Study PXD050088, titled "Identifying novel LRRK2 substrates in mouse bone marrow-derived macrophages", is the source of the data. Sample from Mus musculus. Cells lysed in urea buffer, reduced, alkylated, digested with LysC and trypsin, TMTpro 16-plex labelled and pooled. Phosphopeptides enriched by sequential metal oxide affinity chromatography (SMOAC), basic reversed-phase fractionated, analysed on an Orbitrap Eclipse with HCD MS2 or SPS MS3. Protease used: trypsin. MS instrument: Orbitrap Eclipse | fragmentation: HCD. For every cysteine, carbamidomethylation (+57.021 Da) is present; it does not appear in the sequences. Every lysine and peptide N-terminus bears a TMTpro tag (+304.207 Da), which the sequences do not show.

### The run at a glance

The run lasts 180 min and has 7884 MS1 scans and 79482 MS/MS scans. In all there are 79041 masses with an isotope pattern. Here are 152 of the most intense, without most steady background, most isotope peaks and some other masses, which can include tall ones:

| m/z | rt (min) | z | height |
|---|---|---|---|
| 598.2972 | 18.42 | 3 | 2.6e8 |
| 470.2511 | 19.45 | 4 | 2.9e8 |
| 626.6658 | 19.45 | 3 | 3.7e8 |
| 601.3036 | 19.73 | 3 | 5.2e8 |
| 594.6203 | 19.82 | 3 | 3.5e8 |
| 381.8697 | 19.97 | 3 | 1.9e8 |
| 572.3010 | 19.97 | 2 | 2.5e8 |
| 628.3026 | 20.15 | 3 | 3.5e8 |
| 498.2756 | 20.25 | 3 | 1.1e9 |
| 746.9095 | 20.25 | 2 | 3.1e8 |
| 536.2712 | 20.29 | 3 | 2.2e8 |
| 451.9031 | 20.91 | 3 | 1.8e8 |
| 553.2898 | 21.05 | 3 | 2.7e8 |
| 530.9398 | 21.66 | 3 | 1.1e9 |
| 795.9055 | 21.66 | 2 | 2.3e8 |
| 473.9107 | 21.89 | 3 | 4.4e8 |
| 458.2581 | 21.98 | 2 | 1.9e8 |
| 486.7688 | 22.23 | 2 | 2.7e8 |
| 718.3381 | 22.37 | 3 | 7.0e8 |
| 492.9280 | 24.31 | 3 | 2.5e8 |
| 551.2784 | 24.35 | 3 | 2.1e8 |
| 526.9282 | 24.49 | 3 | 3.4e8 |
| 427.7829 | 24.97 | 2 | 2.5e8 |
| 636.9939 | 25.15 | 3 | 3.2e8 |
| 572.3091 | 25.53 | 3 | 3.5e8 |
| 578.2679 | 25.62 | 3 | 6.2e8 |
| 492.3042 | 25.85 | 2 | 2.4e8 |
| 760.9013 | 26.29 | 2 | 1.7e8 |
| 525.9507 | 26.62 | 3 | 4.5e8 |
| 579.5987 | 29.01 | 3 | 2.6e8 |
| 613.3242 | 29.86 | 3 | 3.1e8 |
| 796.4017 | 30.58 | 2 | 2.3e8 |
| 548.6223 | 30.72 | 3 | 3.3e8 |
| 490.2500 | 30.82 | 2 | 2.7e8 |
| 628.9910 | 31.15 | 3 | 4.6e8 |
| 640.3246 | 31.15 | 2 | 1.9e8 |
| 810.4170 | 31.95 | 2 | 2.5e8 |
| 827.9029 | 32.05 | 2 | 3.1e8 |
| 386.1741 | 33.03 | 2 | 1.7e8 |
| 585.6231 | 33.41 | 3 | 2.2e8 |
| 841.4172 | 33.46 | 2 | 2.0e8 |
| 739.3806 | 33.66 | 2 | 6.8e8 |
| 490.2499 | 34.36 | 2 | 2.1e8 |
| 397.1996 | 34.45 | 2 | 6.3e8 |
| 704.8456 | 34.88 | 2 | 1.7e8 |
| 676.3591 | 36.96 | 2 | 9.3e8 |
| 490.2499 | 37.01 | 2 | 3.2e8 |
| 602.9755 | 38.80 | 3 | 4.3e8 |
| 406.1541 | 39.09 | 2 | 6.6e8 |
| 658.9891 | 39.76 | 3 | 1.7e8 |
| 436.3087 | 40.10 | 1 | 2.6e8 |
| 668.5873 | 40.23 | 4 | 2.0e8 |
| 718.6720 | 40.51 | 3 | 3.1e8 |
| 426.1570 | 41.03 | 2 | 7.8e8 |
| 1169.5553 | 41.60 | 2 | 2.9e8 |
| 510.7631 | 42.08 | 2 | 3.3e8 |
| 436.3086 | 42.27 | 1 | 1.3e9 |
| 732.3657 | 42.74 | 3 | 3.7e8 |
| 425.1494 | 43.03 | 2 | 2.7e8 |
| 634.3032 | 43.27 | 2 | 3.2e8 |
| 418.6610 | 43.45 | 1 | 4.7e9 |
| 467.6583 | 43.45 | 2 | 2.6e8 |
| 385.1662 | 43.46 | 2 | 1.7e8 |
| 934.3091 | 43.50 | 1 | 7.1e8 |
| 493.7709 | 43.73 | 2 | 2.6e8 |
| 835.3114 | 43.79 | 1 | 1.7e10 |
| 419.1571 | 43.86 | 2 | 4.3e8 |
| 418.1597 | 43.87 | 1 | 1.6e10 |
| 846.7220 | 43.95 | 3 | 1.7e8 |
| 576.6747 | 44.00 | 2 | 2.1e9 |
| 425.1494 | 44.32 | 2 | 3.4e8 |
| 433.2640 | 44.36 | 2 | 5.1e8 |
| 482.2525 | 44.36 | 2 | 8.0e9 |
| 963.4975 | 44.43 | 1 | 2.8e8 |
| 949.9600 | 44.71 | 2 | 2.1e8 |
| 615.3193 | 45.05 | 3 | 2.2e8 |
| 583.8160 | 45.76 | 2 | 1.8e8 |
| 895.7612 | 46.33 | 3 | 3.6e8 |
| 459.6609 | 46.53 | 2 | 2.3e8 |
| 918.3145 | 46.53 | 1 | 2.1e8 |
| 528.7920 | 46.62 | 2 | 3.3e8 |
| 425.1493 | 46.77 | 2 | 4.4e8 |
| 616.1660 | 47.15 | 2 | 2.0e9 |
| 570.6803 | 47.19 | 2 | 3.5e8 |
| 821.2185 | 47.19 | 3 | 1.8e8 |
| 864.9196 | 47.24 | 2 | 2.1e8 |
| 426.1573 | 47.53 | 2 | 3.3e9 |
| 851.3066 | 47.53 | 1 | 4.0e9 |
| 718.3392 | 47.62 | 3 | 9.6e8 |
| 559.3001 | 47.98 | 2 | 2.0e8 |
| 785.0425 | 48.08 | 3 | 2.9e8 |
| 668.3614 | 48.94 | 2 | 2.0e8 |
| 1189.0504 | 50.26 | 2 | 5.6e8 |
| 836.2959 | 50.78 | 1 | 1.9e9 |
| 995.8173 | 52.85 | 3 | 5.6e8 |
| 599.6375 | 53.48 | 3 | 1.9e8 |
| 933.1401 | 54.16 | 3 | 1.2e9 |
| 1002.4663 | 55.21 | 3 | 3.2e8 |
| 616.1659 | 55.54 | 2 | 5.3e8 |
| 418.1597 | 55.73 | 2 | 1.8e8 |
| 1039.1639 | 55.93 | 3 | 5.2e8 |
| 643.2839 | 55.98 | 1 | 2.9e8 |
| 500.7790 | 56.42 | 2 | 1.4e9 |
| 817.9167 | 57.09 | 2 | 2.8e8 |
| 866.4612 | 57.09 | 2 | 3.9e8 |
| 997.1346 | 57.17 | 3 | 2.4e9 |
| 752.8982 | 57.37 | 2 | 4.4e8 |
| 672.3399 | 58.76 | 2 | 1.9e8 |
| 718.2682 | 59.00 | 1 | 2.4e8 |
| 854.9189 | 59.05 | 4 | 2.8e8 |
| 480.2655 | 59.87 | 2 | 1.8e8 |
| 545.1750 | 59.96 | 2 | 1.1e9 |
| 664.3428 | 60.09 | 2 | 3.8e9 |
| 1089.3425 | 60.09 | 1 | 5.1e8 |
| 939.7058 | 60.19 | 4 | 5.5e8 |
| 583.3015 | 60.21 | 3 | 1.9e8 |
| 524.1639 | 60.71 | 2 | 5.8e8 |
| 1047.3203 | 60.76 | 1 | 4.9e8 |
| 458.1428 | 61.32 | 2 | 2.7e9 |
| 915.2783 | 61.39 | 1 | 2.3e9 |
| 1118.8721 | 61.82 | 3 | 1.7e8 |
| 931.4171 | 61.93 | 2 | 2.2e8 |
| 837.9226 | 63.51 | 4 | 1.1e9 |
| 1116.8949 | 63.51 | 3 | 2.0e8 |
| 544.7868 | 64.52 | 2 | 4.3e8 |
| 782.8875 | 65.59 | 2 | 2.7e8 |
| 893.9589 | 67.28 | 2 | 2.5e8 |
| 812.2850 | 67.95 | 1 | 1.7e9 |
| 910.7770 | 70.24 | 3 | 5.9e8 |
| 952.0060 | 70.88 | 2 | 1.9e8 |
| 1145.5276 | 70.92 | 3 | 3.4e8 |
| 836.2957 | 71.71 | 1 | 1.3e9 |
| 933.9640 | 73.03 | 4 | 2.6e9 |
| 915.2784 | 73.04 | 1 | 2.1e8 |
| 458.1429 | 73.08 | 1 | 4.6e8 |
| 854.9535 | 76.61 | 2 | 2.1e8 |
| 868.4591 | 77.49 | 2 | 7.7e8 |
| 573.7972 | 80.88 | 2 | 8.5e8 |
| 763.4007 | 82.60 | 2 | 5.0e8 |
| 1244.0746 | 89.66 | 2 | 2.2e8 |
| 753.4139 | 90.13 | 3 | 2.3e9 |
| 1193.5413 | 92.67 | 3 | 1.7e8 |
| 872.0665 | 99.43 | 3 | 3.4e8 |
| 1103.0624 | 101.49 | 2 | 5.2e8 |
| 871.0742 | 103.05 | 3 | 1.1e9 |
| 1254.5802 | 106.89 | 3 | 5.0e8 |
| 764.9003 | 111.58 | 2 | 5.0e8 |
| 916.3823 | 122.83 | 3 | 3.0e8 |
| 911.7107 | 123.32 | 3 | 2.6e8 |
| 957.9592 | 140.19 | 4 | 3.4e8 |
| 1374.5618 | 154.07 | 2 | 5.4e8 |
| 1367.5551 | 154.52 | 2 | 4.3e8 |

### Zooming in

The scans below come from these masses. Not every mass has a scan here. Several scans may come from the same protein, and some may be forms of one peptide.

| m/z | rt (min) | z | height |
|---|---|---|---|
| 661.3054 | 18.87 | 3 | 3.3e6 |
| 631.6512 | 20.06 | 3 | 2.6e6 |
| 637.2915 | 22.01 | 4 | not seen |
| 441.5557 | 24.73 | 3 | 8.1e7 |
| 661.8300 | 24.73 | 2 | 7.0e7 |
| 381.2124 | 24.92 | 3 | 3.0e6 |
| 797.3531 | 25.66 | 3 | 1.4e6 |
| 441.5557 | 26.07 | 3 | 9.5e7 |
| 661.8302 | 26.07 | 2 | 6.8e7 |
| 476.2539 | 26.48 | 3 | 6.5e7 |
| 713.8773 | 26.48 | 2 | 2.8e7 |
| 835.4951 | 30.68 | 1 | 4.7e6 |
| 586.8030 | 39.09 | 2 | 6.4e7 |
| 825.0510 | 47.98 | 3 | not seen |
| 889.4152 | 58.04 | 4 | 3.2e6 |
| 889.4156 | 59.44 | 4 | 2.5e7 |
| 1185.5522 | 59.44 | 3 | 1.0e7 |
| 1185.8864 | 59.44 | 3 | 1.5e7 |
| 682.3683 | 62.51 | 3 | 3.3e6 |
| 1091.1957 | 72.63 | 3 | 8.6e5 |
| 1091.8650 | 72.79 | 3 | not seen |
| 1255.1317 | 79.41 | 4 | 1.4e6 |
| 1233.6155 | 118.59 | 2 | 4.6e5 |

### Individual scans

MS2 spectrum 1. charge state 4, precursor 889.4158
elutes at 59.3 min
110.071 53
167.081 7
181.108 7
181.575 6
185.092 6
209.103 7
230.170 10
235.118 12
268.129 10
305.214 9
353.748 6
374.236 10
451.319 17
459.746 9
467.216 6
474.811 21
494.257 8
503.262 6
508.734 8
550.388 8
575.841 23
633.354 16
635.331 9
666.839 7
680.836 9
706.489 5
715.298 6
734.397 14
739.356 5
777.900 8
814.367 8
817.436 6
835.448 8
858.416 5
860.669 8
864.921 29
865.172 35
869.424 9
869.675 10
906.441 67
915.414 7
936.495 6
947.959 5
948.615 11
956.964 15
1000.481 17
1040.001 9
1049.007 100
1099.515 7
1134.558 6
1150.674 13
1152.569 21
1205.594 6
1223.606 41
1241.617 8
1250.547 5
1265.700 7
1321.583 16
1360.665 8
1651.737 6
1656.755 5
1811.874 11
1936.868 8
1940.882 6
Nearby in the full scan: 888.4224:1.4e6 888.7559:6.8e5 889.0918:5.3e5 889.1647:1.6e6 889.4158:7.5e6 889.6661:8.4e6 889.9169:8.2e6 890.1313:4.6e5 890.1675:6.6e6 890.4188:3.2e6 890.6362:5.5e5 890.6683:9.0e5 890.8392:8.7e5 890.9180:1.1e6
Hits:
  S[+79.9663]SSSVTTSEAHPSTPCSSDDSDLERVK	80%
  SS[+79.9663]SSVTTSEAHPSTPCSSDDSDLERVK	10%
  SSS[+79.9663]SVTTSEAHPSTPCSSDDSDLERVK	5%
Too few site-determining ions to place the modification firmly.
From: Vasodilator-stimulated phosphoprotein (Vasp, P70460)
Explained peaks for the first candidate: [(451.319, "y1"), (550.388, "y2"), (706.489, "y3"), (353.748, "y3++"), (948.615, "y5"), (474.811, "y5++"), (1150.674, "y7"), (575.841, "y7++"), (1265.700, "y8"), (633.354, "y8++"), (777.900, "y11++"), (1811.874, "y13"), (906.441, "y13++"), (956.964, "y14++"), (1000.481, "y15++"), (1049.007, "y16++"), (1250.547, "b9"), (1321.583, "b10"), (947.959, "y14-H2O++"), (1040.001, "y16-H2O++"), (635.331, "b4-H3PO4"), (715.298, "b4-H2O"), (814.367, "b5-H2O"), (835.448, "b6-H3PO4"), (915.414, "b6-H2O"), (936.495, "b7-H3PO4"), (1152.569, "b9-H3PO4"), (1223.606, "b10-H3PO4"), (1360.665, "b11-H3PO4"), (680.836, "b11-H3PO4++"), (864.921, "precursor-H3PO4++++"), (167.081, "internal PS-H2O"), (181.108, "internal AH-CO"), (185.092, "internal PS"), (209.103, "internal AH"), (235.118, "internal HP"), (110.071, "imm(H)"), (305.214, "intact tag"), (865.172, "precursor-H3PO4++++ isotope")]

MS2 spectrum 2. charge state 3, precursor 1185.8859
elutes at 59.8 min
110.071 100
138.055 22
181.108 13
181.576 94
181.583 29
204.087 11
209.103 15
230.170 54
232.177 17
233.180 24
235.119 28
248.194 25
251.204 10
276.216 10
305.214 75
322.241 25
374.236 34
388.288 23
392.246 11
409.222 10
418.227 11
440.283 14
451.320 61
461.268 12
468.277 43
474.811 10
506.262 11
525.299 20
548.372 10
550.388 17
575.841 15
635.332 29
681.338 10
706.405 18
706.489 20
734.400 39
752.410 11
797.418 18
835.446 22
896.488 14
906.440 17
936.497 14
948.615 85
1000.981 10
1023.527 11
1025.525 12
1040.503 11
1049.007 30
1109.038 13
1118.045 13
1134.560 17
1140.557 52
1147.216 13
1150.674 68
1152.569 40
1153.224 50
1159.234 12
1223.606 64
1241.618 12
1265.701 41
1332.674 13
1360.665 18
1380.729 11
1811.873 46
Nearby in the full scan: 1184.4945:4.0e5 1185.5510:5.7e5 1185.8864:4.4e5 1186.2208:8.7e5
Hits:
  SSSSVT[+79.9663]TSEAHPSTPCSSDDSDLERVK isolated at M+1	40%
  SSSSVTTS[+79.9663]EAHPSTPCSSDDSDLERVK isolated at M+1	15%
  SSSS[+79.9663]VTTSEAHPSTPCSSDDSDLERVK isolated at M+1	10%
  SSSSVTT[+79.9663]SEAHPSTPCSSDDSDLERVK isolated at M+1	10%
Too few site-determining ions to place the modification firmly.
From: Vasodilator-stimulated phosphoprotein (Vasp, P70460), if the peptide is right
Explained peaks for the first candidate: [(451.320, "y1"), (550.388, "y2"), (706.489, "y3"), (948.615, "y5"), (474.811, "y5++"), (1150.674, "y7"), (575.841, "y7++"), (1265.701, "y8"), (1380.729, "y9"), (1811.873, "y13"), (906.440, "y13++"), (1049.007, "y16++"), (392.246, "b1"), (752.410, "b5"), (1040.503, "y16-NH3++"), (461.268, "b2-H2O"), (635.332, "b4-H2O"), (734.400, "b5-H2O"), (835.446, "b6-H3PO4"), (936.497, "b7-H3PO4"), (1023.527, "b8-H3PO4"), (1152.569, "b9-H3PO4"), (1223.606, "b10-H3PO4"), (1360.665, "b11-H3PO4"), (181.108, "internal AH-CO"), (209.103, "internal AH"), (235.119, "internal HP"), (110.071, "imm(H)"), (305.214, "intact tag")]

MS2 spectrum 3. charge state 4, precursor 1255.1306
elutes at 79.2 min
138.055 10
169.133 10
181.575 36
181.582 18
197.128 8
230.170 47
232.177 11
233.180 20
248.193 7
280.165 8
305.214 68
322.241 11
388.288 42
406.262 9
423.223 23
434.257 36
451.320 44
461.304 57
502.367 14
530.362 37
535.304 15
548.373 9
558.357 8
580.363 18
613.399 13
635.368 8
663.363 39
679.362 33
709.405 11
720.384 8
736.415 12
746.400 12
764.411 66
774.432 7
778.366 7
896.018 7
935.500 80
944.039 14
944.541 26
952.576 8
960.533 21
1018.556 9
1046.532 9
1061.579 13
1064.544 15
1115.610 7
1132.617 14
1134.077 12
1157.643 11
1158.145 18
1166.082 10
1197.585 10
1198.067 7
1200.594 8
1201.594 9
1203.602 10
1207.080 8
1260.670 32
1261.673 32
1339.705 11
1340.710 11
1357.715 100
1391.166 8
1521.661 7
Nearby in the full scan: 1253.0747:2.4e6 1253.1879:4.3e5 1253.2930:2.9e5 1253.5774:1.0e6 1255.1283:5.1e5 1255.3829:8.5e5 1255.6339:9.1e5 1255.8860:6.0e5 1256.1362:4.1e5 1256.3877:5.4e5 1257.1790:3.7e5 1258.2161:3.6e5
Hits:
  ETQTPVTAQPKEDEEEEDDVAT[+79.9663]PKPPVEPEEEK	99%
From: Cytoplasmic dynein 1 intermediate chain 2 (Dync1i2, O88487)
Explained peaks: [(451.320, "y1"), (580.363, "y2"), (709.405, "y3"), (935.500, "y5"), (1064.544, "y6"), (679.362, "y9++"), (944.039, "y11++"), (434.257, "b1"), (535.304, "b2"), (663.363, "b3"), (764.411, "b4"), (960.533, "b6"), (1061.579, "b7"), (1132.617, "b8"), (1260.670, "b9"), (1357.715, "b10"), (1046.532, "y6-H2O"), (746.400, "b4-H2O"), (1339.705, "b10-H2O"), (1340.710, "b10-NH3"), (406.262, "a1"), (635.368, "a3"), (736.415, "a4"), (169.133, "internal PV-CO"), (197.128, "internal PV"), (423.223, "internal PPVE"), (502.367, "internal PK-CO"), (530.362, "internal PK"), (774.432, "internal PKED"), (952.576, "internal PKPPVE"), (305.214, "intact tag"), (944.541, "y11++ isotope"), (1261.673, "b9 isotope")]

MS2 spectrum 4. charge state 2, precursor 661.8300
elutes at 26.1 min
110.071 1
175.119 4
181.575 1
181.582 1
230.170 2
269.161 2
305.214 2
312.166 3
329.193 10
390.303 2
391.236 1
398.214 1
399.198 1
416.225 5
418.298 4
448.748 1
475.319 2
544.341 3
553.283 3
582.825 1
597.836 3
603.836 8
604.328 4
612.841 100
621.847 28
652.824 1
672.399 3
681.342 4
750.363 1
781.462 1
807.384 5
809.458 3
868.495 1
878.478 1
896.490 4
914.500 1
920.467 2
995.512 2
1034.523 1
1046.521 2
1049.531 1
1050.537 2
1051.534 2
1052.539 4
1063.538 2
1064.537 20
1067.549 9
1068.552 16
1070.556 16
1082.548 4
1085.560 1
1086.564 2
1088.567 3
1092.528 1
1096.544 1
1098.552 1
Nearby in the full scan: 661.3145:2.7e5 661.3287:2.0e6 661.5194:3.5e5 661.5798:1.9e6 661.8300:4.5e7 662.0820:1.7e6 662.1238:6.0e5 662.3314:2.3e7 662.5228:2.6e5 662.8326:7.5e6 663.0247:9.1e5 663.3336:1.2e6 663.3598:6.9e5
Hits:
  LGS[+79.9663]QHSPGR	99%
From: Abl interactor 1 (Abi1, Q8CBW3)
Explained peaks: [(175.119, "y1"), (329.193, "y3"), (416.225, "y4"), (553.283, "y5"), (681.342, "y6"), (418.298, "b1"), (475.319, "b2"), (312.166, "y3-NH3"), (398.214, "y4-H2O"), (399.198, "y4-NH3"), (750.363, "y7-H3PO4"), (807.384, "y8-H3PO4"), (544.341, "b3-H3PO4"), (672.399, "b4-H3PO4"), (809.458, "b5-H3PO4"), (896.490, "b6-H3PO4"), (448.748, "b6-H3PO4++"), (390.303, "a1"), (612.841, "precursor-H3PO4++"), (652.824, "precursor-H2O++"), (110.071, "imm(H)"), (305.214, "intact tag")]

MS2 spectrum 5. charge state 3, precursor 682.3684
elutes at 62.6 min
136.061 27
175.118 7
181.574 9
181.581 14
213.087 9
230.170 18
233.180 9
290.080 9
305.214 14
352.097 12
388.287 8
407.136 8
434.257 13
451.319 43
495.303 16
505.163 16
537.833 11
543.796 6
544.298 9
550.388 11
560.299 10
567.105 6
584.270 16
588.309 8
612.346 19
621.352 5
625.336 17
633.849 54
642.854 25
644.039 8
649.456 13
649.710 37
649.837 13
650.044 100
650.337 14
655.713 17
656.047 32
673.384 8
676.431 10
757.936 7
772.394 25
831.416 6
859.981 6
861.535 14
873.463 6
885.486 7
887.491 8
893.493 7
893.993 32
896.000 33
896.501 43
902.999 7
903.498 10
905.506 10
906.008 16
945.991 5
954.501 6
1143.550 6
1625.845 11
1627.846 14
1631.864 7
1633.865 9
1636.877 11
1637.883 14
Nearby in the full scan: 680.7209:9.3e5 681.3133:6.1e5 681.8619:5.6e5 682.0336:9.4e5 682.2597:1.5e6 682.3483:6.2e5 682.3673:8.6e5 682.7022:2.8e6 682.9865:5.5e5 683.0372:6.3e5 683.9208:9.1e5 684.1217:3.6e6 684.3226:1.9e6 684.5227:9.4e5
Hits:
  EGS[+79.9663]LAEGRPDVVK	99%
From: Breast cancer anti-estrogen resistance protein 3 homolog (Bcar3, Q9QZK2)
Explained peaks: [(451.319, "y1"), (550.388, "y2"), (649.456, "y3"), (861.535, "y5"), (537.833, "y7++"), (434.257, "b1"), (560.299, "b3-H3PO4"), (673.384, "b4-H3PO4"), (873.463, "b6-H3PO4"), (543.796, "b8-H3PO4++"), (584.270, "b8-NH3++"), (649.837, "b10-H3PO4++"), (649.710, "precursor-H3PO4+++"), (305.214, "intact tag"), (650.337, "b10-H3PO4++ isotope")]

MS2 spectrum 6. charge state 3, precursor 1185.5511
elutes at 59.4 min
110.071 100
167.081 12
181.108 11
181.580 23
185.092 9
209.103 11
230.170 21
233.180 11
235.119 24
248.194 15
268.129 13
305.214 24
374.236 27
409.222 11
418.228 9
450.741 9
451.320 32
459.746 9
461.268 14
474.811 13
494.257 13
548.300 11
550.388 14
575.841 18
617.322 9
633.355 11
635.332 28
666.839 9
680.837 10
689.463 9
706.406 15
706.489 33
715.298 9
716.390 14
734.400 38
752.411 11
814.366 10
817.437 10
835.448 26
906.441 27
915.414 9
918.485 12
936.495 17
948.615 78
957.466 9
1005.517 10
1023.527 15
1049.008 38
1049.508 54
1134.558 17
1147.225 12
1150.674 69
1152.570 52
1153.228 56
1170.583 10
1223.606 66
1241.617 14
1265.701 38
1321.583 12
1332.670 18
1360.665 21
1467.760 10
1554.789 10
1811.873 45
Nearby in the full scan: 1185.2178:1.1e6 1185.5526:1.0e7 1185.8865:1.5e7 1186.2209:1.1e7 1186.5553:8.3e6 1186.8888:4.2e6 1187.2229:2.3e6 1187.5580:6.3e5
Hits:
  S[+79.9663]SSSVTTSEAHPSTPCSSDDSDLERVK	80%
  SS[+79.9663]SSVTTSEAHPSTPCSSDDSDLERVK	10%
  SSS[+79.9663]SVTTSEAHPSTPCSSDDSDLERVK	5%
Too few site-determining ions to place the modification firmly.
From: Vasodilator-stimulated phosphoprotein (Vasp, P70460)
Explained peaks for the first candidate: [(451.320, "y1"), (550.388, "y2"), (706.489, "y3"), (948.615, "y5"), (474.811, "y5++"), (1150.674, "y7"), (575.841, "y7++"), (1265.701, "y8"), (633.355, "y8++"), (1467.760, "y10"), (1554.789, "y11"), (1811.873, "y13"), (906.441, "y13++"), (1049.008, "y16++"), (1321.583, "b10"), (689.463, "y3-NH3"), (461.268, "b2-H3PO4"), (548.300, "b3-H3PO4"), (635.332, "b4-H3PO4"), (715.298, "b4-H2O"), (734.400, "b5-H3PO4"), (814.366, "b5-H2O"), (835.448, "b6-H3PO4"), (915.414, "b6-H2O"), (936.495, "b7-H3PO4"), (1023.527, "b8-H3PO4"), (1152.570, "b9-H3PO4"), (1223.606, "b10-H3PO4"), (1360.665, "b11-H3PO4"), (680.837, "b11-H3PO4++"), (167.081, "internal PS-H2O"), (181.108, "internal AH-CO"), (185.092, "internal PS"), (209.103, "internal AH"), (235.119, "internal HP"), (110.071, "imm(H)"), (305.214, "intact tag"), (1049.508, "y16++ isotope")]

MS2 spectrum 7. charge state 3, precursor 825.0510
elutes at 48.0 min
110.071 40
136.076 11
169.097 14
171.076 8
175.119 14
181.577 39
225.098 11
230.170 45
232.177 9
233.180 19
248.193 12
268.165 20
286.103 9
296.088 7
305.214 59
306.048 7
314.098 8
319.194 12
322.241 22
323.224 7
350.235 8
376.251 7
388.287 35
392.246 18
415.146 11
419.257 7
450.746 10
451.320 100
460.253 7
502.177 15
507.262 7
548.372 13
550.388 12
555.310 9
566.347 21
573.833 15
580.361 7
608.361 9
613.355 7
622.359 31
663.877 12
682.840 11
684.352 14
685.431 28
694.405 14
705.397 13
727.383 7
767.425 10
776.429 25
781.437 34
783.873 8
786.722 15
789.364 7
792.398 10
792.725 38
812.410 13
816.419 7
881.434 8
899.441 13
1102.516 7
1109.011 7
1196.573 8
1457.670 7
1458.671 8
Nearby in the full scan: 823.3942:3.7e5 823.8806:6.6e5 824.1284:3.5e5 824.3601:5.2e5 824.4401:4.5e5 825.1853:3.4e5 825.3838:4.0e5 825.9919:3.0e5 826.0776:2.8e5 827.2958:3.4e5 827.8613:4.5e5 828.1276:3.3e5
Hits:
  SYEQSLS[+79.9663]DSSSHSQDK	40%
  SYEQSLSDSS[+79.9663]SHSQDK	20%
  SYEQSLSDSSS[+79.9663]HSQDK	15%
  SYEQSLSDS[+79.9663]SSHSQDK	15%
Too few site-determining ions to place the modification firmly.
From: Protein AF-10 (Mllt10, O54826)
Explained peaks for the first candidate: [(451.320, "y1"), (566.347, "y2"), (694.405, "y3"), (781.437, "y4"), (392.246, "b1"), (555.310, "b2"), (684.352, "b3"), (812.410, "b4"), (899.441, "b5"), (450.746, "y5-H2O++"), (881.434, "b5-H2O"), (1196.573, "b8-H3PO4"), (1457.670, "b11-H3PO4"), (792.398, "precursor-H3PO4+++"), (110.071, "imm(H)"), (136.076, "imm(Y)"), (305.214, "intact tag"), (1458.671, "b11-H3PO4 isotope")]

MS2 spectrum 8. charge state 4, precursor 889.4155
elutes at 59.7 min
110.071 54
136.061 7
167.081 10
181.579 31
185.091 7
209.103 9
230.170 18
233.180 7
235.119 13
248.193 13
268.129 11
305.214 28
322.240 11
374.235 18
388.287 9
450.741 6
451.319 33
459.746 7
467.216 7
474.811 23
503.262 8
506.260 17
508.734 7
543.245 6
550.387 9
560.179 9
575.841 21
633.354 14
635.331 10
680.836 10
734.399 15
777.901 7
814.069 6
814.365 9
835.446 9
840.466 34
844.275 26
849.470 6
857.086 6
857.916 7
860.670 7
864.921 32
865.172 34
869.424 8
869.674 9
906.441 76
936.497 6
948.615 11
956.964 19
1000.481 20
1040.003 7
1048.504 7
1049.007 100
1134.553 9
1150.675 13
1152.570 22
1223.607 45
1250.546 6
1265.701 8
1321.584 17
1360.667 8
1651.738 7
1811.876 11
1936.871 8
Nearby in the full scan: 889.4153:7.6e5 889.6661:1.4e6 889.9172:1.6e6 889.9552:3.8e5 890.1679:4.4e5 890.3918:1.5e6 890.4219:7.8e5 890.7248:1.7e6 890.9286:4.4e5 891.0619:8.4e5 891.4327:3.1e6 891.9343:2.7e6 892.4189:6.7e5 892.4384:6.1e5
Hits:
  S[+79.9663]SSSVTTSEAHPSTPCSSDDSDLERVK	90%
  SSS[+79.9663]SVTTSEAHPSTPCSSDDSDLERVK	5%
Too few site-determining ions to place the modification firmly.
From: Vasodilator-stimulated phosphoprotein (Vasp, P70460)
Explained peaks for the first candidate: [(451.319, "y1"), (550.387, "y2"), (948.615, "y5"), (474.811, "y5++"), (1150.675, "y7"), (575.841, "y7++"), (1265.701, "y8"), (633.354, "y8++"), (777.901, "y11++"), (857.916, "y12++"), (1811.876, "y13"), (906.441, "y13++"), (956.964, "y14++"), (1000.481, "y15++"), (1049.007, "y16++"), (1250.546, "b9"), (1321.584, "b10"), (1040.003, "y16-H2O++"), (635.331, "b4-H3PO4"), (814.365, "b5-H2O"), (835.446, "b6-H3PO4"), (936.497, "b7-H3PO4"), (1152.570, "b9-H3PO4"), (1223.607, "b10-H3PO4"), (1360.667, "b11-H3PO4"), (680.836, "b11-H3PO4++"), (864.921, "precursor-H3PO4++++"), (167.081, "internal PS-H2O"), (185.091, "internal PS"), (209.103, "internal AH"), (235.119, "internal HP"), (110.071, "imm(H)"), (305.214, "intact tag"), (865.172, "precursor-H3PO4++++ isotope")]

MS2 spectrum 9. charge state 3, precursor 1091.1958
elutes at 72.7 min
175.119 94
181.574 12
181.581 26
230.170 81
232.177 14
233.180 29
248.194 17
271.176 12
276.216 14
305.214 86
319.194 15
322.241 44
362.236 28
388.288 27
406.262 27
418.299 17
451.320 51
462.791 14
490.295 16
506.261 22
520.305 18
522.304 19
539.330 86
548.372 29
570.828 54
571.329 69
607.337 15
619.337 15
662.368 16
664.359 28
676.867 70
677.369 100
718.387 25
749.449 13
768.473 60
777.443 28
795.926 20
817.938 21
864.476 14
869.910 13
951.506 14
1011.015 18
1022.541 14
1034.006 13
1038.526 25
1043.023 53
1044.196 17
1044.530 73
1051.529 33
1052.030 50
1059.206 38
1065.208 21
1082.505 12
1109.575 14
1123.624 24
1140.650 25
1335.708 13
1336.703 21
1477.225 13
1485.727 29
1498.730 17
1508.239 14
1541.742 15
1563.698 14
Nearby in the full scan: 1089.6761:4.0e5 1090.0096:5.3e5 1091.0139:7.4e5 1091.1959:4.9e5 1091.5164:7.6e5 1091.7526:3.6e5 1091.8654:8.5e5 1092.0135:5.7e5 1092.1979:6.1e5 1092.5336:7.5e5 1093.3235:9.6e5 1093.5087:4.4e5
Hits:
  TNSGISSASGGSTEPTT[+79.9663]PDSERPAQALLR	90%
From: Ral GTPase-activating protein subunit beta (Ralgapb, Q8BQZ4)
Explained peaks: [(175.119, "y1"), (768.473, "y7"), (462.791, "y8++"), (1140.650, "y10"), (570.828, "y10++"), (676.867, "y12++"), (406.262, "b1"), (520.305, "b2"), (607.337, "b3"), (664.359, "b4"), (777.443, "b5"), (864.476, "b6"), (951.506, "b7"), (1022.541, "b8"), (1109.575, "b9"), (271.176, "y2-NH3"), (1123.624, "y10-NH3"), (619.337, "y11-H2O++"), (1335.708, "y12-NH3"), (718.387, "y13-H3PO4++"), (749.449, "a5"), (305.214, "intact tag"), (571.329, "y10++ isotope"), (677.369, "y12++ isotope"), (1336.703, "y12-NH3 isotope")]

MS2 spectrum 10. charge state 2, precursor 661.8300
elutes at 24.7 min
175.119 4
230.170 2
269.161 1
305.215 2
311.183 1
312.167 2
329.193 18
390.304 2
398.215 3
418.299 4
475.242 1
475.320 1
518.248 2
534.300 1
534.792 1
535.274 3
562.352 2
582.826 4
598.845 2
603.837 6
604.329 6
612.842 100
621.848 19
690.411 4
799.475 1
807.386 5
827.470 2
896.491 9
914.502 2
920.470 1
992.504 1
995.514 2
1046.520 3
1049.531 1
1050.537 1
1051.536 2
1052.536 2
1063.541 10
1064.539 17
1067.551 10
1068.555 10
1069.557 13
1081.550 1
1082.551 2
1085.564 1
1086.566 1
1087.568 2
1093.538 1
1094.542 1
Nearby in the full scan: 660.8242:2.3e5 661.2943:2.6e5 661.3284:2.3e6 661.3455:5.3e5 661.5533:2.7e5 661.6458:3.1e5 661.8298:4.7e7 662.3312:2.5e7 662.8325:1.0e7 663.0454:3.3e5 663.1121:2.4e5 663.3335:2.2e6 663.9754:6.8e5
The same precursor as scan 4. A modification may sit on another residue here, which would move the fragments between the two sites. The peaks in common include scan 4's b1, b2, y1 and y3.
Hits:
  LGSQHS[+79.9663]PGR	99%
From: Abl interactor 1 (Abi1, Q8CBW3)
Explained peaks: [(175.119, "y1"), (329.193, "y3"), (418.299, "b1"), (475.320, "b2"), (562.352, "b3"), (690.411, "b4"), (827.470, "b5"), (311.183, "y3-H2O"), (312.167, "y3-NH3"), (398.215, "y4-H3PO4"), (535.274, "y5-H3PO4"), (807.386, "y8-H3PO4"), (896.491, "b6-H3PO4"), (390.304, "a1"), (799.475, "a5"), (612.842, "precursor-H3PO4++"), (305.215, "intact tag")]

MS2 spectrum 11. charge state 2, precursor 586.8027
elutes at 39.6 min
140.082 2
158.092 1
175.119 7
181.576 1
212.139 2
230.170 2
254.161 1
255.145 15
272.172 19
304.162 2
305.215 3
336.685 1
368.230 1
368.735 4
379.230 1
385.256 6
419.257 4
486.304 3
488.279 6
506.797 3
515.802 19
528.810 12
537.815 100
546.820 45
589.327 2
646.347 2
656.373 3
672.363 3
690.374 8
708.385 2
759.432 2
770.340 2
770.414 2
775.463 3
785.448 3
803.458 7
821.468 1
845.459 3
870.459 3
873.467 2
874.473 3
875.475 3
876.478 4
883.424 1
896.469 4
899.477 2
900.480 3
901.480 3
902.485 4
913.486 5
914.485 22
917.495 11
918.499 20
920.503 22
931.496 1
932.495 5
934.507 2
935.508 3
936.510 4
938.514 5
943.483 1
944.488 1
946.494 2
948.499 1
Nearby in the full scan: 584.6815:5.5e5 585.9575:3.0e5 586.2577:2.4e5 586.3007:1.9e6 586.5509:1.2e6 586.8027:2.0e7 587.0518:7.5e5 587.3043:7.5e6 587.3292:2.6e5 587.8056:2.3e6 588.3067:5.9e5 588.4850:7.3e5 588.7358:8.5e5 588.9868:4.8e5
Hits:
  NS[+79.9663]TTLPR	90%
  NST[+79.9663]TLPR	5%
Too few site-determining ions to place the modification firmly.
From: Vasodilator-stimulated phosphoprotein (Vasp, P70460)
Explained peaks for the first candidate: [(175.119, "y1"), (272.172, "y2"), (385.256, "y3"), (486.304, "y4"), (419.257, "b1"), (158.092, "y1-NH3"), (254.161, "y2-H2O"), (255.145, "y2-NH3"), (368.230, "y3-NH3"), (656.373, "y6-H3PO4"), (488.279, "b2-H3PO4"), (589.327, "b3-H3PO4"), (690.374, "b4-H3PO4"), (770.340, "b4-H2O"), (803.458, "b5-H3PO4"), (883.424, "b5-H2O"), (537.815, "precursor-H3PO4++"), (305.215, "intact tag")]

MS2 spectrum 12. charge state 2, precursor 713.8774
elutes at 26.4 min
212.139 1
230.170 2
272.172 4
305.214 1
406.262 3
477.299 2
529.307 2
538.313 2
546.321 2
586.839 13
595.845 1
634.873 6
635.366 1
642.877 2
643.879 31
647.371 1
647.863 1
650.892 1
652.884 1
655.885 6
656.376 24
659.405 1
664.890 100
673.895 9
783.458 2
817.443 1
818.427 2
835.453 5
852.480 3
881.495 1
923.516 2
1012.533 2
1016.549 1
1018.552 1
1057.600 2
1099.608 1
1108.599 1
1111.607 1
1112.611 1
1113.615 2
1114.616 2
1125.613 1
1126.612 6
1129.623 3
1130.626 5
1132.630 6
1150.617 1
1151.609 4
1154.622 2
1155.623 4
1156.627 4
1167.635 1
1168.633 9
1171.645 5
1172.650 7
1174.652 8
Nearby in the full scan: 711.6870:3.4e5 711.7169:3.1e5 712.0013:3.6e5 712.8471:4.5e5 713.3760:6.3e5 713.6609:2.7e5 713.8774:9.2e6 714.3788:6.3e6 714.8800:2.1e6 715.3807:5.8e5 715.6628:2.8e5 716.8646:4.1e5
Hits:
  TAS[+79.9663]LNQRPR	99%
From: Abl interactor 1 (Abi1, Q8CBW3)
Explained peaks: [(272.172, "y2"), (783.458, "y6"), (406.262, "b1"), (477.299, "b2"), (852.480, "y7-H3PO4"), (923.516, "y8-H3PO4"), (546.321, "b3-H3PO4"), (659.405, "b4-H3PO4"), (1057.600, "b7-H3PO4"), (529.307, "b7-H3PO4++"), (664.890, "precursor-H3PO4++"), (305.214, "intact tag")]

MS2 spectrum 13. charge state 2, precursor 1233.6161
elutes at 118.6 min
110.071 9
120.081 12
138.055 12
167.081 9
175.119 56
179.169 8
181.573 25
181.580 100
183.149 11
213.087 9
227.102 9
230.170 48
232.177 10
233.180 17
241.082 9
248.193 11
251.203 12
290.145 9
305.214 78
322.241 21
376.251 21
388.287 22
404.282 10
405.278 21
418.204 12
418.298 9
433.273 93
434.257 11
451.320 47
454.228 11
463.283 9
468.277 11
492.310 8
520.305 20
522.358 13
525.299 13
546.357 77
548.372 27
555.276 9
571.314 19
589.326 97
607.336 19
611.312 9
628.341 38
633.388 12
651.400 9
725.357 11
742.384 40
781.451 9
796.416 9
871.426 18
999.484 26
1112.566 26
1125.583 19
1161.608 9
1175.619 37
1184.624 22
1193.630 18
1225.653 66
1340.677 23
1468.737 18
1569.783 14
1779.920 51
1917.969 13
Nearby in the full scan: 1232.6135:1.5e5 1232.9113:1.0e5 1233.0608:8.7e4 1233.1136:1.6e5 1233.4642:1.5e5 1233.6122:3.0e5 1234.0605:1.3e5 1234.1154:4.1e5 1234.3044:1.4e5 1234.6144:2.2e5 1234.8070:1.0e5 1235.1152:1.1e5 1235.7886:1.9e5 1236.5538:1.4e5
Hits:
  QSS[+79.9663]PLTQDIIQENPLQDR	98%
From: Breast cancer anti-estrogen resistance protein 3 homolog (Bcar3, Q9QZK2)
Explained peaks: [(175.119, "y1"), (290.145, "y2"), (418.204, "y3"), (628.341, "y5"), (742.384, "y6"), (871.426, "y7"), (999.484, "y8"), (1112.566, "y9"), (1225.653, "y10"), (1340.677, "y11"), (1468.737, "y12"), (1569.783, "y13"), (1779.920, "y15"), (433.273, "b1"), (520.305, "b2"), (611.312, "y5-NH3"), (725.357, "y6-NH3"), (589.326, "b3-H3PO4"), (405.278, "a1"), (492.310, "a2"), (1184.624, "precursor-H3PO4++"), (454.228, "internal ENPL"), (555.276, "internal PLTQD"), (305.214, "intact tag")]

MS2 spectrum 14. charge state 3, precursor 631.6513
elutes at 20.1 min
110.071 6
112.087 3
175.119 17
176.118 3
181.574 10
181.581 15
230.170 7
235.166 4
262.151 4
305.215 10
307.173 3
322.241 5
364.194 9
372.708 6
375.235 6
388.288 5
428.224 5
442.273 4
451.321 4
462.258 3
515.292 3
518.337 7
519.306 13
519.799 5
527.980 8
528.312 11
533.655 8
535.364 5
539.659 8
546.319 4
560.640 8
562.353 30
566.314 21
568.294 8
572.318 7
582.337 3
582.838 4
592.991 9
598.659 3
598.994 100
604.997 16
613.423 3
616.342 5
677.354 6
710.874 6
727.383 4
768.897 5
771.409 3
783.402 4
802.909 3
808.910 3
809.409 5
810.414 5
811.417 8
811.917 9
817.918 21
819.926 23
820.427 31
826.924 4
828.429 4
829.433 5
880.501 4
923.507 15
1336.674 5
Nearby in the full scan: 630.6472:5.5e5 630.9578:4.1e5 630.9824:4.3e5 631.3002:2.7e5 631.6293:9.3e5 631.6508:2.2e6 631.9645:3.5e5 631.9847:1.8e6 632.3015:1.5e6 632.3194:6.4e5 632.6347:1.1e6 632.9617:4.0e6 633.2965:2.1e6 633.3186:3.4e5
Hits:
  HGNNQPARTGT[+79.9663]LSR	80%
  HGNNQPART[+79.9663]GTLSR	20%
Too few site-determining ions to place the modification firmly.
From: Abl interactor 1 (Abi1, Q8CBW3)
Explained peaks for the first candidate: [(175.119, "y1"), (262.151, "y2"), (375.235, "y3"), (442.273, "b1"), (307.173, "b3++"), (727.383, "b4"), (364.194, "b4++"), (428.224, "b5++"), (515.292, "y5-H3PO4"), (616.342, "y6-H3PO4"), (677.354, "y13-H3PO4++"), (710.874, "b11-H3PO4++"), (598.994, "precursor-H3PO4+++"), (110.071, "imm(H)"), (112.087, "imm(R-NH3)"), (305.215, "intact tag")]

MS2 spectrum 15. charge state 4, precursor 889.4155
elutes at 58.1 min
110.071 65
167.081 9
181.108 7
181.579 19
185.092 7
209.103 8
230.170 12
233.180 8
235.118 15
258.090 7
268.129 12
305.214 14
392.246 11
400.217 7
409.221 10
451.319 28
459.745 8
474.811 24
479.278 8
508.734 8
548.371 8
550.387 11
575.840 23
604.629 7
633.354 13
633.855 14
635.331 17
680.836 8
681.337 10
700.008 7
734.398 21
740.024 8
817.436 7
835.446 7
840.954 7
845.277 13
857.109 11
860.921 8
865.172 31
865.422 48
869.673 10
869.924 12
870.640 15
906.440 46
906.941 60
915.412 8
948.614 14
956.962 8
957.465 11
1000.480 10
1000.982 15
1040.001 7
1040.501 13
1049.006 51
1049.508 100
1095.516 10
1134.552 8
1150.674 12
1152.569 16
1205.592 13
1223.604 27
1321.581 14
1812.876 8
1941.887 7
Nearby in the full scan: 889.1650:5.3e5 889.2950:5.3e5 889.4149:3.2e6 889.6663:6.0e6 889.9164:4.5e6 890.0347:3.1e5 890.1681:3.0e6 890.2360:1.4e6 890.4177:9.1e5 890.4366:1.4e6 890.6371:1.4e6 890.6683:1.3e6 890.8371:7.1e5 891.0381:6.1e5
Same precursor as scan 8, but 2 min earlier. A modification may sit on another residue here, which would move the fragments between the two sites. The peaks in common include scan 8's y5++, y7, y7++, y8++, y13++, y14++, y15++ and y16++.
Hits:
  SSS[+79.9663]SVTTSEAHPSTPCSSDDSDLERVK	55%
  SSSS[+79.9663]VTTSEAHPSTPCSSDDSDLERVK	35%
Too few site-determining ions to place the modification firmly.
From: Vasodilator-stimulated phosphoprotein (Vasp, P70460)
Explained peaks for the first candidate: [(451.319, "y1"), (550.387, "y2"), (948.614, "y5"), (474.811, "y5++"), (1150.674, "y7"), (575.840, "y7++"), (633.354, "y8++"), (906.440, "y13++"), (604.629, "y13+++"), (956.962, "y14++"), (1000.480, "y15++"), (1049.006, "y16++"), (392.246, "b1"), (479.278, "b2"), (1321.581, "b10"), (1040.001, "y16-H2O++"), (1040.501, "y16-NH3++"), (635.331, "b4-H3PO4"), (835.446, "b6-H3PO4"), (915.412, "b6-H2O"), (1152.569, "b9-H3PO4"), (1223.604, "b10-H3PO4"), (680.836, "b11-H3PO4++"), (167.081, "internal PS-H2O"), (181.108, "internal AH-CO"), (185.092, "internal PS"), (209.103, "internal AH"), (235.118, "internal HP"), (258.090, "internal PC"), (110.071, "imm(H)"), (305.214, "intact tag"), (633.855, "y8++ isotope"), (681.337, "b11-H3PO4++ isotope"), (906.941, "y13++ isotope"), (957.465, "y14++ isotope"), (1000.982, "y15++ isotope"), (1049.508, "y16++ isotope")]

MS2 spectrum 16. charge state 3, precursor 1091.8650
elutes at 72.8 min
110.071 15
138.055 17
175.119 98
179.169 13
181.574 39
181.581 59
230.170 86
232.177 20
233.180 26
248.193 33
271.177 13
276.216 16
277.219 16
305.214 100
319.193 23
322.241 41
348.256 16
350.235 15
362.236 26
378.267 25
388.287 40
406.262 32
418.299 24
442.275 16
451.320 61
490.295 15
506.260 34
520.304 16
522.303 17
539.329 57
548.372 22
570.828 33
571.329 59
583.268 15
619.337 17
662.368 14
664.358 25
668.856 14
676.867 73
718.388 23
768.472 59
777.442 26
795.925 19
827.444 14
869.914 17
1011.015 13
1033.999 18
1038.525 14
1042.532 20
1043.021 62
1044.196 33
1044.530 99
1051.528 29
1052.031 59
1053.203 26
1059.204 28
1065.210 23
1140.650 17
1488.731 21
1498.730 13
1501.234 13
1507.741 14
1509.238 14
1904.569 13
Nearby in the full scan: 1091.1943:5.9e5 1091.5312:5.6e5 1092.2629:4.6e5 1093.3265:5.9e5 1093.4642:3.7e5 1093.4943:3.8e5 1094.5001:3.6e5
Hits:
  TNSGIS[+79.9663]SASGGSTEPTTPDSERPAQALLR isolated at M+2	45%
  TNSGISSASGGSTEPTT[+79.9663]PDSERPAQALLR isolated at M+2	25%
  TNSGISS[+79.9663]ASGGSTEPTTPDSERPAQALLR isolated at M+2	15%
Too few site-determining ions to place the modification firmly.
From: Ral GTPase-activating protein subunit beta (Ralgapb, Q8BQZ4)
Explained peaks for the first candidate: [(175.119, "y1"), (768.472, "y7"), (1140.650, "y10"), (570.828, "y10++"), (676.867, "y12++"), (406.262, "b1"), (520.304, "b2"), (664.358, "b4"), (777.442, "b5"), (271.177, "y2-NH3"), (619.337, "y11-H2O++"), (718.388, "y13-H2O++"), (378.267, "a1"), (305.214, "intact tag"), (571.329, "y10++ isotope")]

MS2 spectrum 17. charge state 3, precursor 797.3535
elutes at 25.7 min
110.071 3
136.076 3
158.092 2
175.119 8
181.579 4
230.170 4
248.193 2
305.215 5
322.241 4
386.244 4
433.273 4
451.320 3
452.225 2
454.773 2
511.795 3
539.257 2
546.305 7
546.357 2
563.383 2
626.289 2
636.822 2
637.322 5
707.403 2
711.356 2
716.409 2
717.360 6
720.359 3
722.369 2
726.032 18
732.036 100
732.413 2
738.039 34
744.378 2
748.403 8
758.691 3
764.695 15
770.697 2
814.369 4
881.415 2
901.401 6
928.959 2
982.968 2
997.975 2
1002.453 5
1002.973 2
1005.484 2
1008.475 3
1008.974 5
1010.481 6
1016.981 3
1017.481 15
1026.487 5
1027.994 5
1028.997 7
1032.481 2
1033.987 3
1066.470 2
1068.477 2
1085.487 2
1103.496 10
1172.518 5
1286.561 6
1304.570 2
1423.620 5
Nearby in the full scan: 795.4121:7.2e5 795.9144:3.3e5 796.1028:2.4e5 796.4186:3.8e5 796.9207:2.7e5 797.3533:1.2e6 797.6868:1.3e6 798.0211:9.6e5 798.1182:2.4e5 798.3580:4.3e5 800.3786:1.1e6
Hits:
  QIS[+79.9663]RHNS[+79.9663]TTSSTSSGGYR	85%
  QIS[+79.9663]RHNST[+79.9663]TSSTSSGGYR	15%
Too few site-determining ions to place the modification firmly.
From: Abl interactor 1 (Abi1, Q8CBW3)
Explained peaks for the first candidate: [(175.119, "y1"), (452.225, "y4"), (539.257, "y5"), (626.289, "y6"), (814.369, "y8"), (901.401, "y9"), (1002.453, "y10"), (1103.496, "y11"), (433.273, "b1"), (546.357, "b2"), (158.092, "y1-NH3"), (1085.487, "y11-H2O"), (1172.518, "y12-H3PO4"), (1286.561, "y13-H3PO4"), (1423.620, "y14-H3PO4"), (386.244, "b4-H3PO4++"), (454.773, "b5-H3PO4++"), (511.795, "b6-H3PO4++"), (764.695, "precursor-H3PO4+++"), (110.071, "imm(H)"), (136.076, "imm(Y)"), (305.215, "intact tag")]

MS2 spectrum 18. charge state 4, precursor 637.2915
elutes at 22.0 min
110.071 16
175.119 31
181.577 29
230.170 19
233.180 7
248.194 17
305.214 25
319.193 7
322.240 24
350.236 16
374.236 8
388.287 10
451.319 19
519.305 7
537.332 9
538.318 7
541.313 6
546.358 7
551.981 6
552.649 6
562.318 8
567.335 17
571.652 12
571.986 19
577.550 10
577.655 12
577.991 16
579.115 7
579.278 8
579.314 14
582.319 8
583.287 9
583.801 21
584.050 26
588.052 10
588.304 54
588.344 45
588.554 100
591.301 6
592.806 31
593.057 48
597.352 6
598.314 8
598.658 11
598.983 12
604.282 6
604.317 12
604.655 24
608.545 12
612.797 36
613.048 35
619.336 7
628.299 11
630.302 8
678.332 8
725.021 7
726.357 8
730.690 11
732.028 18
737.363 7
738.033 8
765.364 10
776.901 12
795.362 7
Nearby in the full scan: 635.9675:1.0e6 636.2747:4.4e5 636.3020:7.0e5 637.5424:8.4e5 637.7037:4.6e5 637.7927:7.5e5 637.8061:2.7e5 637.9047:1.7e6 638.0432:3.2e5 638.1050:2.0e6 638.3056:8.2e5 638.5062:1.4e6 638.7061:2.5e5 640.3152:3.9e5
Hits:
  QIS[+79.9663]RHNS[+79.9663]TTSSTSSGGYRR	25%
From: Abl interactor 1 (Abi1, Q8CBW3), if the peptide is right
Explained peaks: [(175.119, "y1"), (630.302, "y12++"), (546.358, "b2"), (591.301, "y5-NH3"), (678.332, "y6-NH3"), (765.364, "y7-NH3"), (612.797, "precursor-H3PO4++++"), (110.071, "imm(H)"), (305.214, "intact tag"), (613.048, "precursor-H3PO4++++ isotope")]

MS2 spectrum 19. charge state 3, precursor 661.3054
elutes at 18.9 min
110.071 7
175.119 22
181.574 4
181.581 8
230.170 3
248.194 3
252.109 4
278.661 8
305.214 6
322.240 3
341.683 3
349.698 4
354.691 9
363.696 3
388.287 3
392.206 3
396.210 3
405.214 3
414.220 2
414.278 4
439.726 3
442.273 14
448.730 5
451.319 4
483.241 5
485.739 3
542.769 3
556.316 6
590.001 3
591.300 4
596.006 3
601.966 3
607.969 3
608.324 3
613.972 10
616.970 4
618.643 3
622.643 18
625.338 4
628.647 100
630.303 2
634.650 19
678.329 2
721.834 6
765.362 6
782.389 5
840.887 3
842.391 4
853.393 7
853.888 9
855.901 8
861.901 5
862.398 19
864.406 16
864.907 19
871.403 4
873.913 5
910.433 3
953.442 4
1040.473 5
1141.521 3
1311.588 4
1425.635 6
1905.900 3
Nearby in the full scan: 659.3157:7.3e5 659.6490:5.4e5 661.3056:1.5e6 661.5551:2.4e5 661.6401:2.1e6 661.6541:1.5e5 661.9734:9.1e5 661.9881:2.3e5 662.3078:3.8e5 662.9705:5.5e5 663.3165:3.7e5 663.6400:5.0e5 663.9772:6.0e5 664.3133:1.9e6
Hits:
  HNS[+79.9663]TTSSTSSGGYRR	98%
From: Abl interactor 1 (Abi1, Q8CBW3)
Explained peaks: [(175.119, "y1"), (608.324, "y5"), (782.389, "y7"), (485.739, "y9++"), (630.303, "y12++"), (442.273, "b1"), (556.316, "b2"), (278.661, "b2++"), (591.300, "y5-NH3"), (678.329, "y6-NH3"), (765.362, "y7-NH3"), (953.442, "y9-NH3"), (1040.473, "y10-NH3"), (1141.521, "y11-NH3"), (721.834, "y14-H3PO4++"), (625.338, "b3-H3PO4"), (363.696, "b4-H3PO4++"), (414.220, "b5-H3PO4++"), (414.278, "a1"), (628.647, "precursor-H3PO4+++"), (110.071, "imm(H)"), (305.214, "intact tag")]

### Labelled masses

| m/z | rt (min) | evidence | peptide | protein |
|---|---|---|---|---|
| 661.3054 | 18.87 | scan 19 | HNS[+79.9663]TTSSTSSGGYRR | Abi1 |
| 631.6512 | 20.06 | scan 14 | HGNNQPARTGT[+79.9663]LSR (site uncertain) | Abi1 |
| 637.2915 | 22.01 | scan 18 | QIS[+79.9663]RHNS[+79.9663]TTSSTSSGGYRR (only a guess) | Abi1, if the peptide is right |
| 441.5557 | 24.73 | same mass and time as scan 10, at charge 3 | LGSQHS[+79.9663]PGR | Abi1 |
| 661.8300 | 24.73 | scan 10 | LGSQHS[+79.9663]PGR | Abi1 |
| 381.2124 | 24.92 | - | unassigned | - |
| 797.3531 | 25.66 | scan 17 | QIS[+79.9663]RHNS[+79.9663]TTSSTSSGGYR (site uncertain) | Abi1 |
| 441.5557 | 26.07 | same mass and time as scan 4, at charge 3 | LGS[+79.9663]QHSPGR | Abi1 |
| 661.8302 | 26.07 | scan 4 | LGS[+79.9663]QHSPGR | Abi1 |
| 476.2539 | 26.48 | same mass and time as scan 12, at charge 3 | TAS[+79.9663]LNQRPR | Abi1 |
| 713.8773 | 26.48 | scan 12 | TAS[+79.9663]LNQRPR | Abi1 |
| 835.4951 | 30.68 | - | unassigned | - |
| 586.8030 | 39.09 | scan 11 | NS[+79.9663]TTLPR (site uncertain) | Vasp |
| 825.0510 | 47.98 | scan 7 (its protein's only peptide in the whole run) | SYEQSLS[+79.9663]DSSSHSQDK (site uncertain) | Mllt10 (rests on one peptide) |
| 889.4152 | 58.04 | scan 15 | SSS[+79.9663]SVTTSEAHPSTPCSSDDSDLERVK (site uncertain) | Vasp |
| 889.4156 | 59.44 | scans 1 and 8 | S[+79.9663]SSSVTTSEAHPSTPCSSDDSDLERVK (site uncertain) | Vasp |
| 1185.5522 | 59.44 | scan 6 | S[+79.9663]SSSVTTSEAHPSTPCSSDDSDLERVK (site uncertain) | Vasp |
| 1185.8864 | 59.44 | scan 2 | SSSSVT[+79.9663]TSEAHPSTPCSSDDSDLERVK isolated at M+1 (only a guess) | Vasp, if the peptide is right |
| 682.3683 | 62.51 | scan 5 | EGS[+79.9663]LAEGRPDVVK | Bcar3 |
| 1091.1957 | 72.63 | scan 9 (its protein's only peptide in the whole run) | TNSGISSASGGSTEPTT[+79.9663]PDSERPAQALLR | Ralgapb (rests on one peptide) |
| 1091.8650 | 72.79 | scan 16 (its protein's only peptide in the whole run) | TNSGIS[+79.9663]SASGGSTEPTTPDSERPAQALLR isolated at M+2 (site uncertain) | Ralgapb (rests on one peptide) |
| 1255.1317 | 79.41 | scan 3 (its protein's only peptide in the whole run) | ETQTPVTAQPKEDEEEEDDVAT[+79.9663]PKPPVEPEEEK | Dync1i2 (rests on one peptide) |
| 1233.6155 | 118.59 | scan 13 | QSS[+79.9663]PLTQDIIQENPLQDR | Bcar3 |

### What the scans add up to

- Scans 1, 6, 8, 11 and 15: 2 peptides of Vasodilator-stimulated phosphoprotein (Vasp, P70460). These scans cover residues 308-314 and 317-343 of its 375 residues. Scan 2 may belong here too.
- Scans 4, 10, 12, 14, 17 and 19: 5 peptides of Abl interactor 1 (Abi1, Q8CBW3). These scans cover residues 160-173, 220-237 and 290-308 of its 481 residues. Scan 18 may belong here too.
- Scans 5 and 13: 2 peptides of Breast cancer anti-estrogen resistance protein 3 homolog (Bcar3, Q9QZK2). These scans cover residues 75-92 and 269-281 of its 820 residues.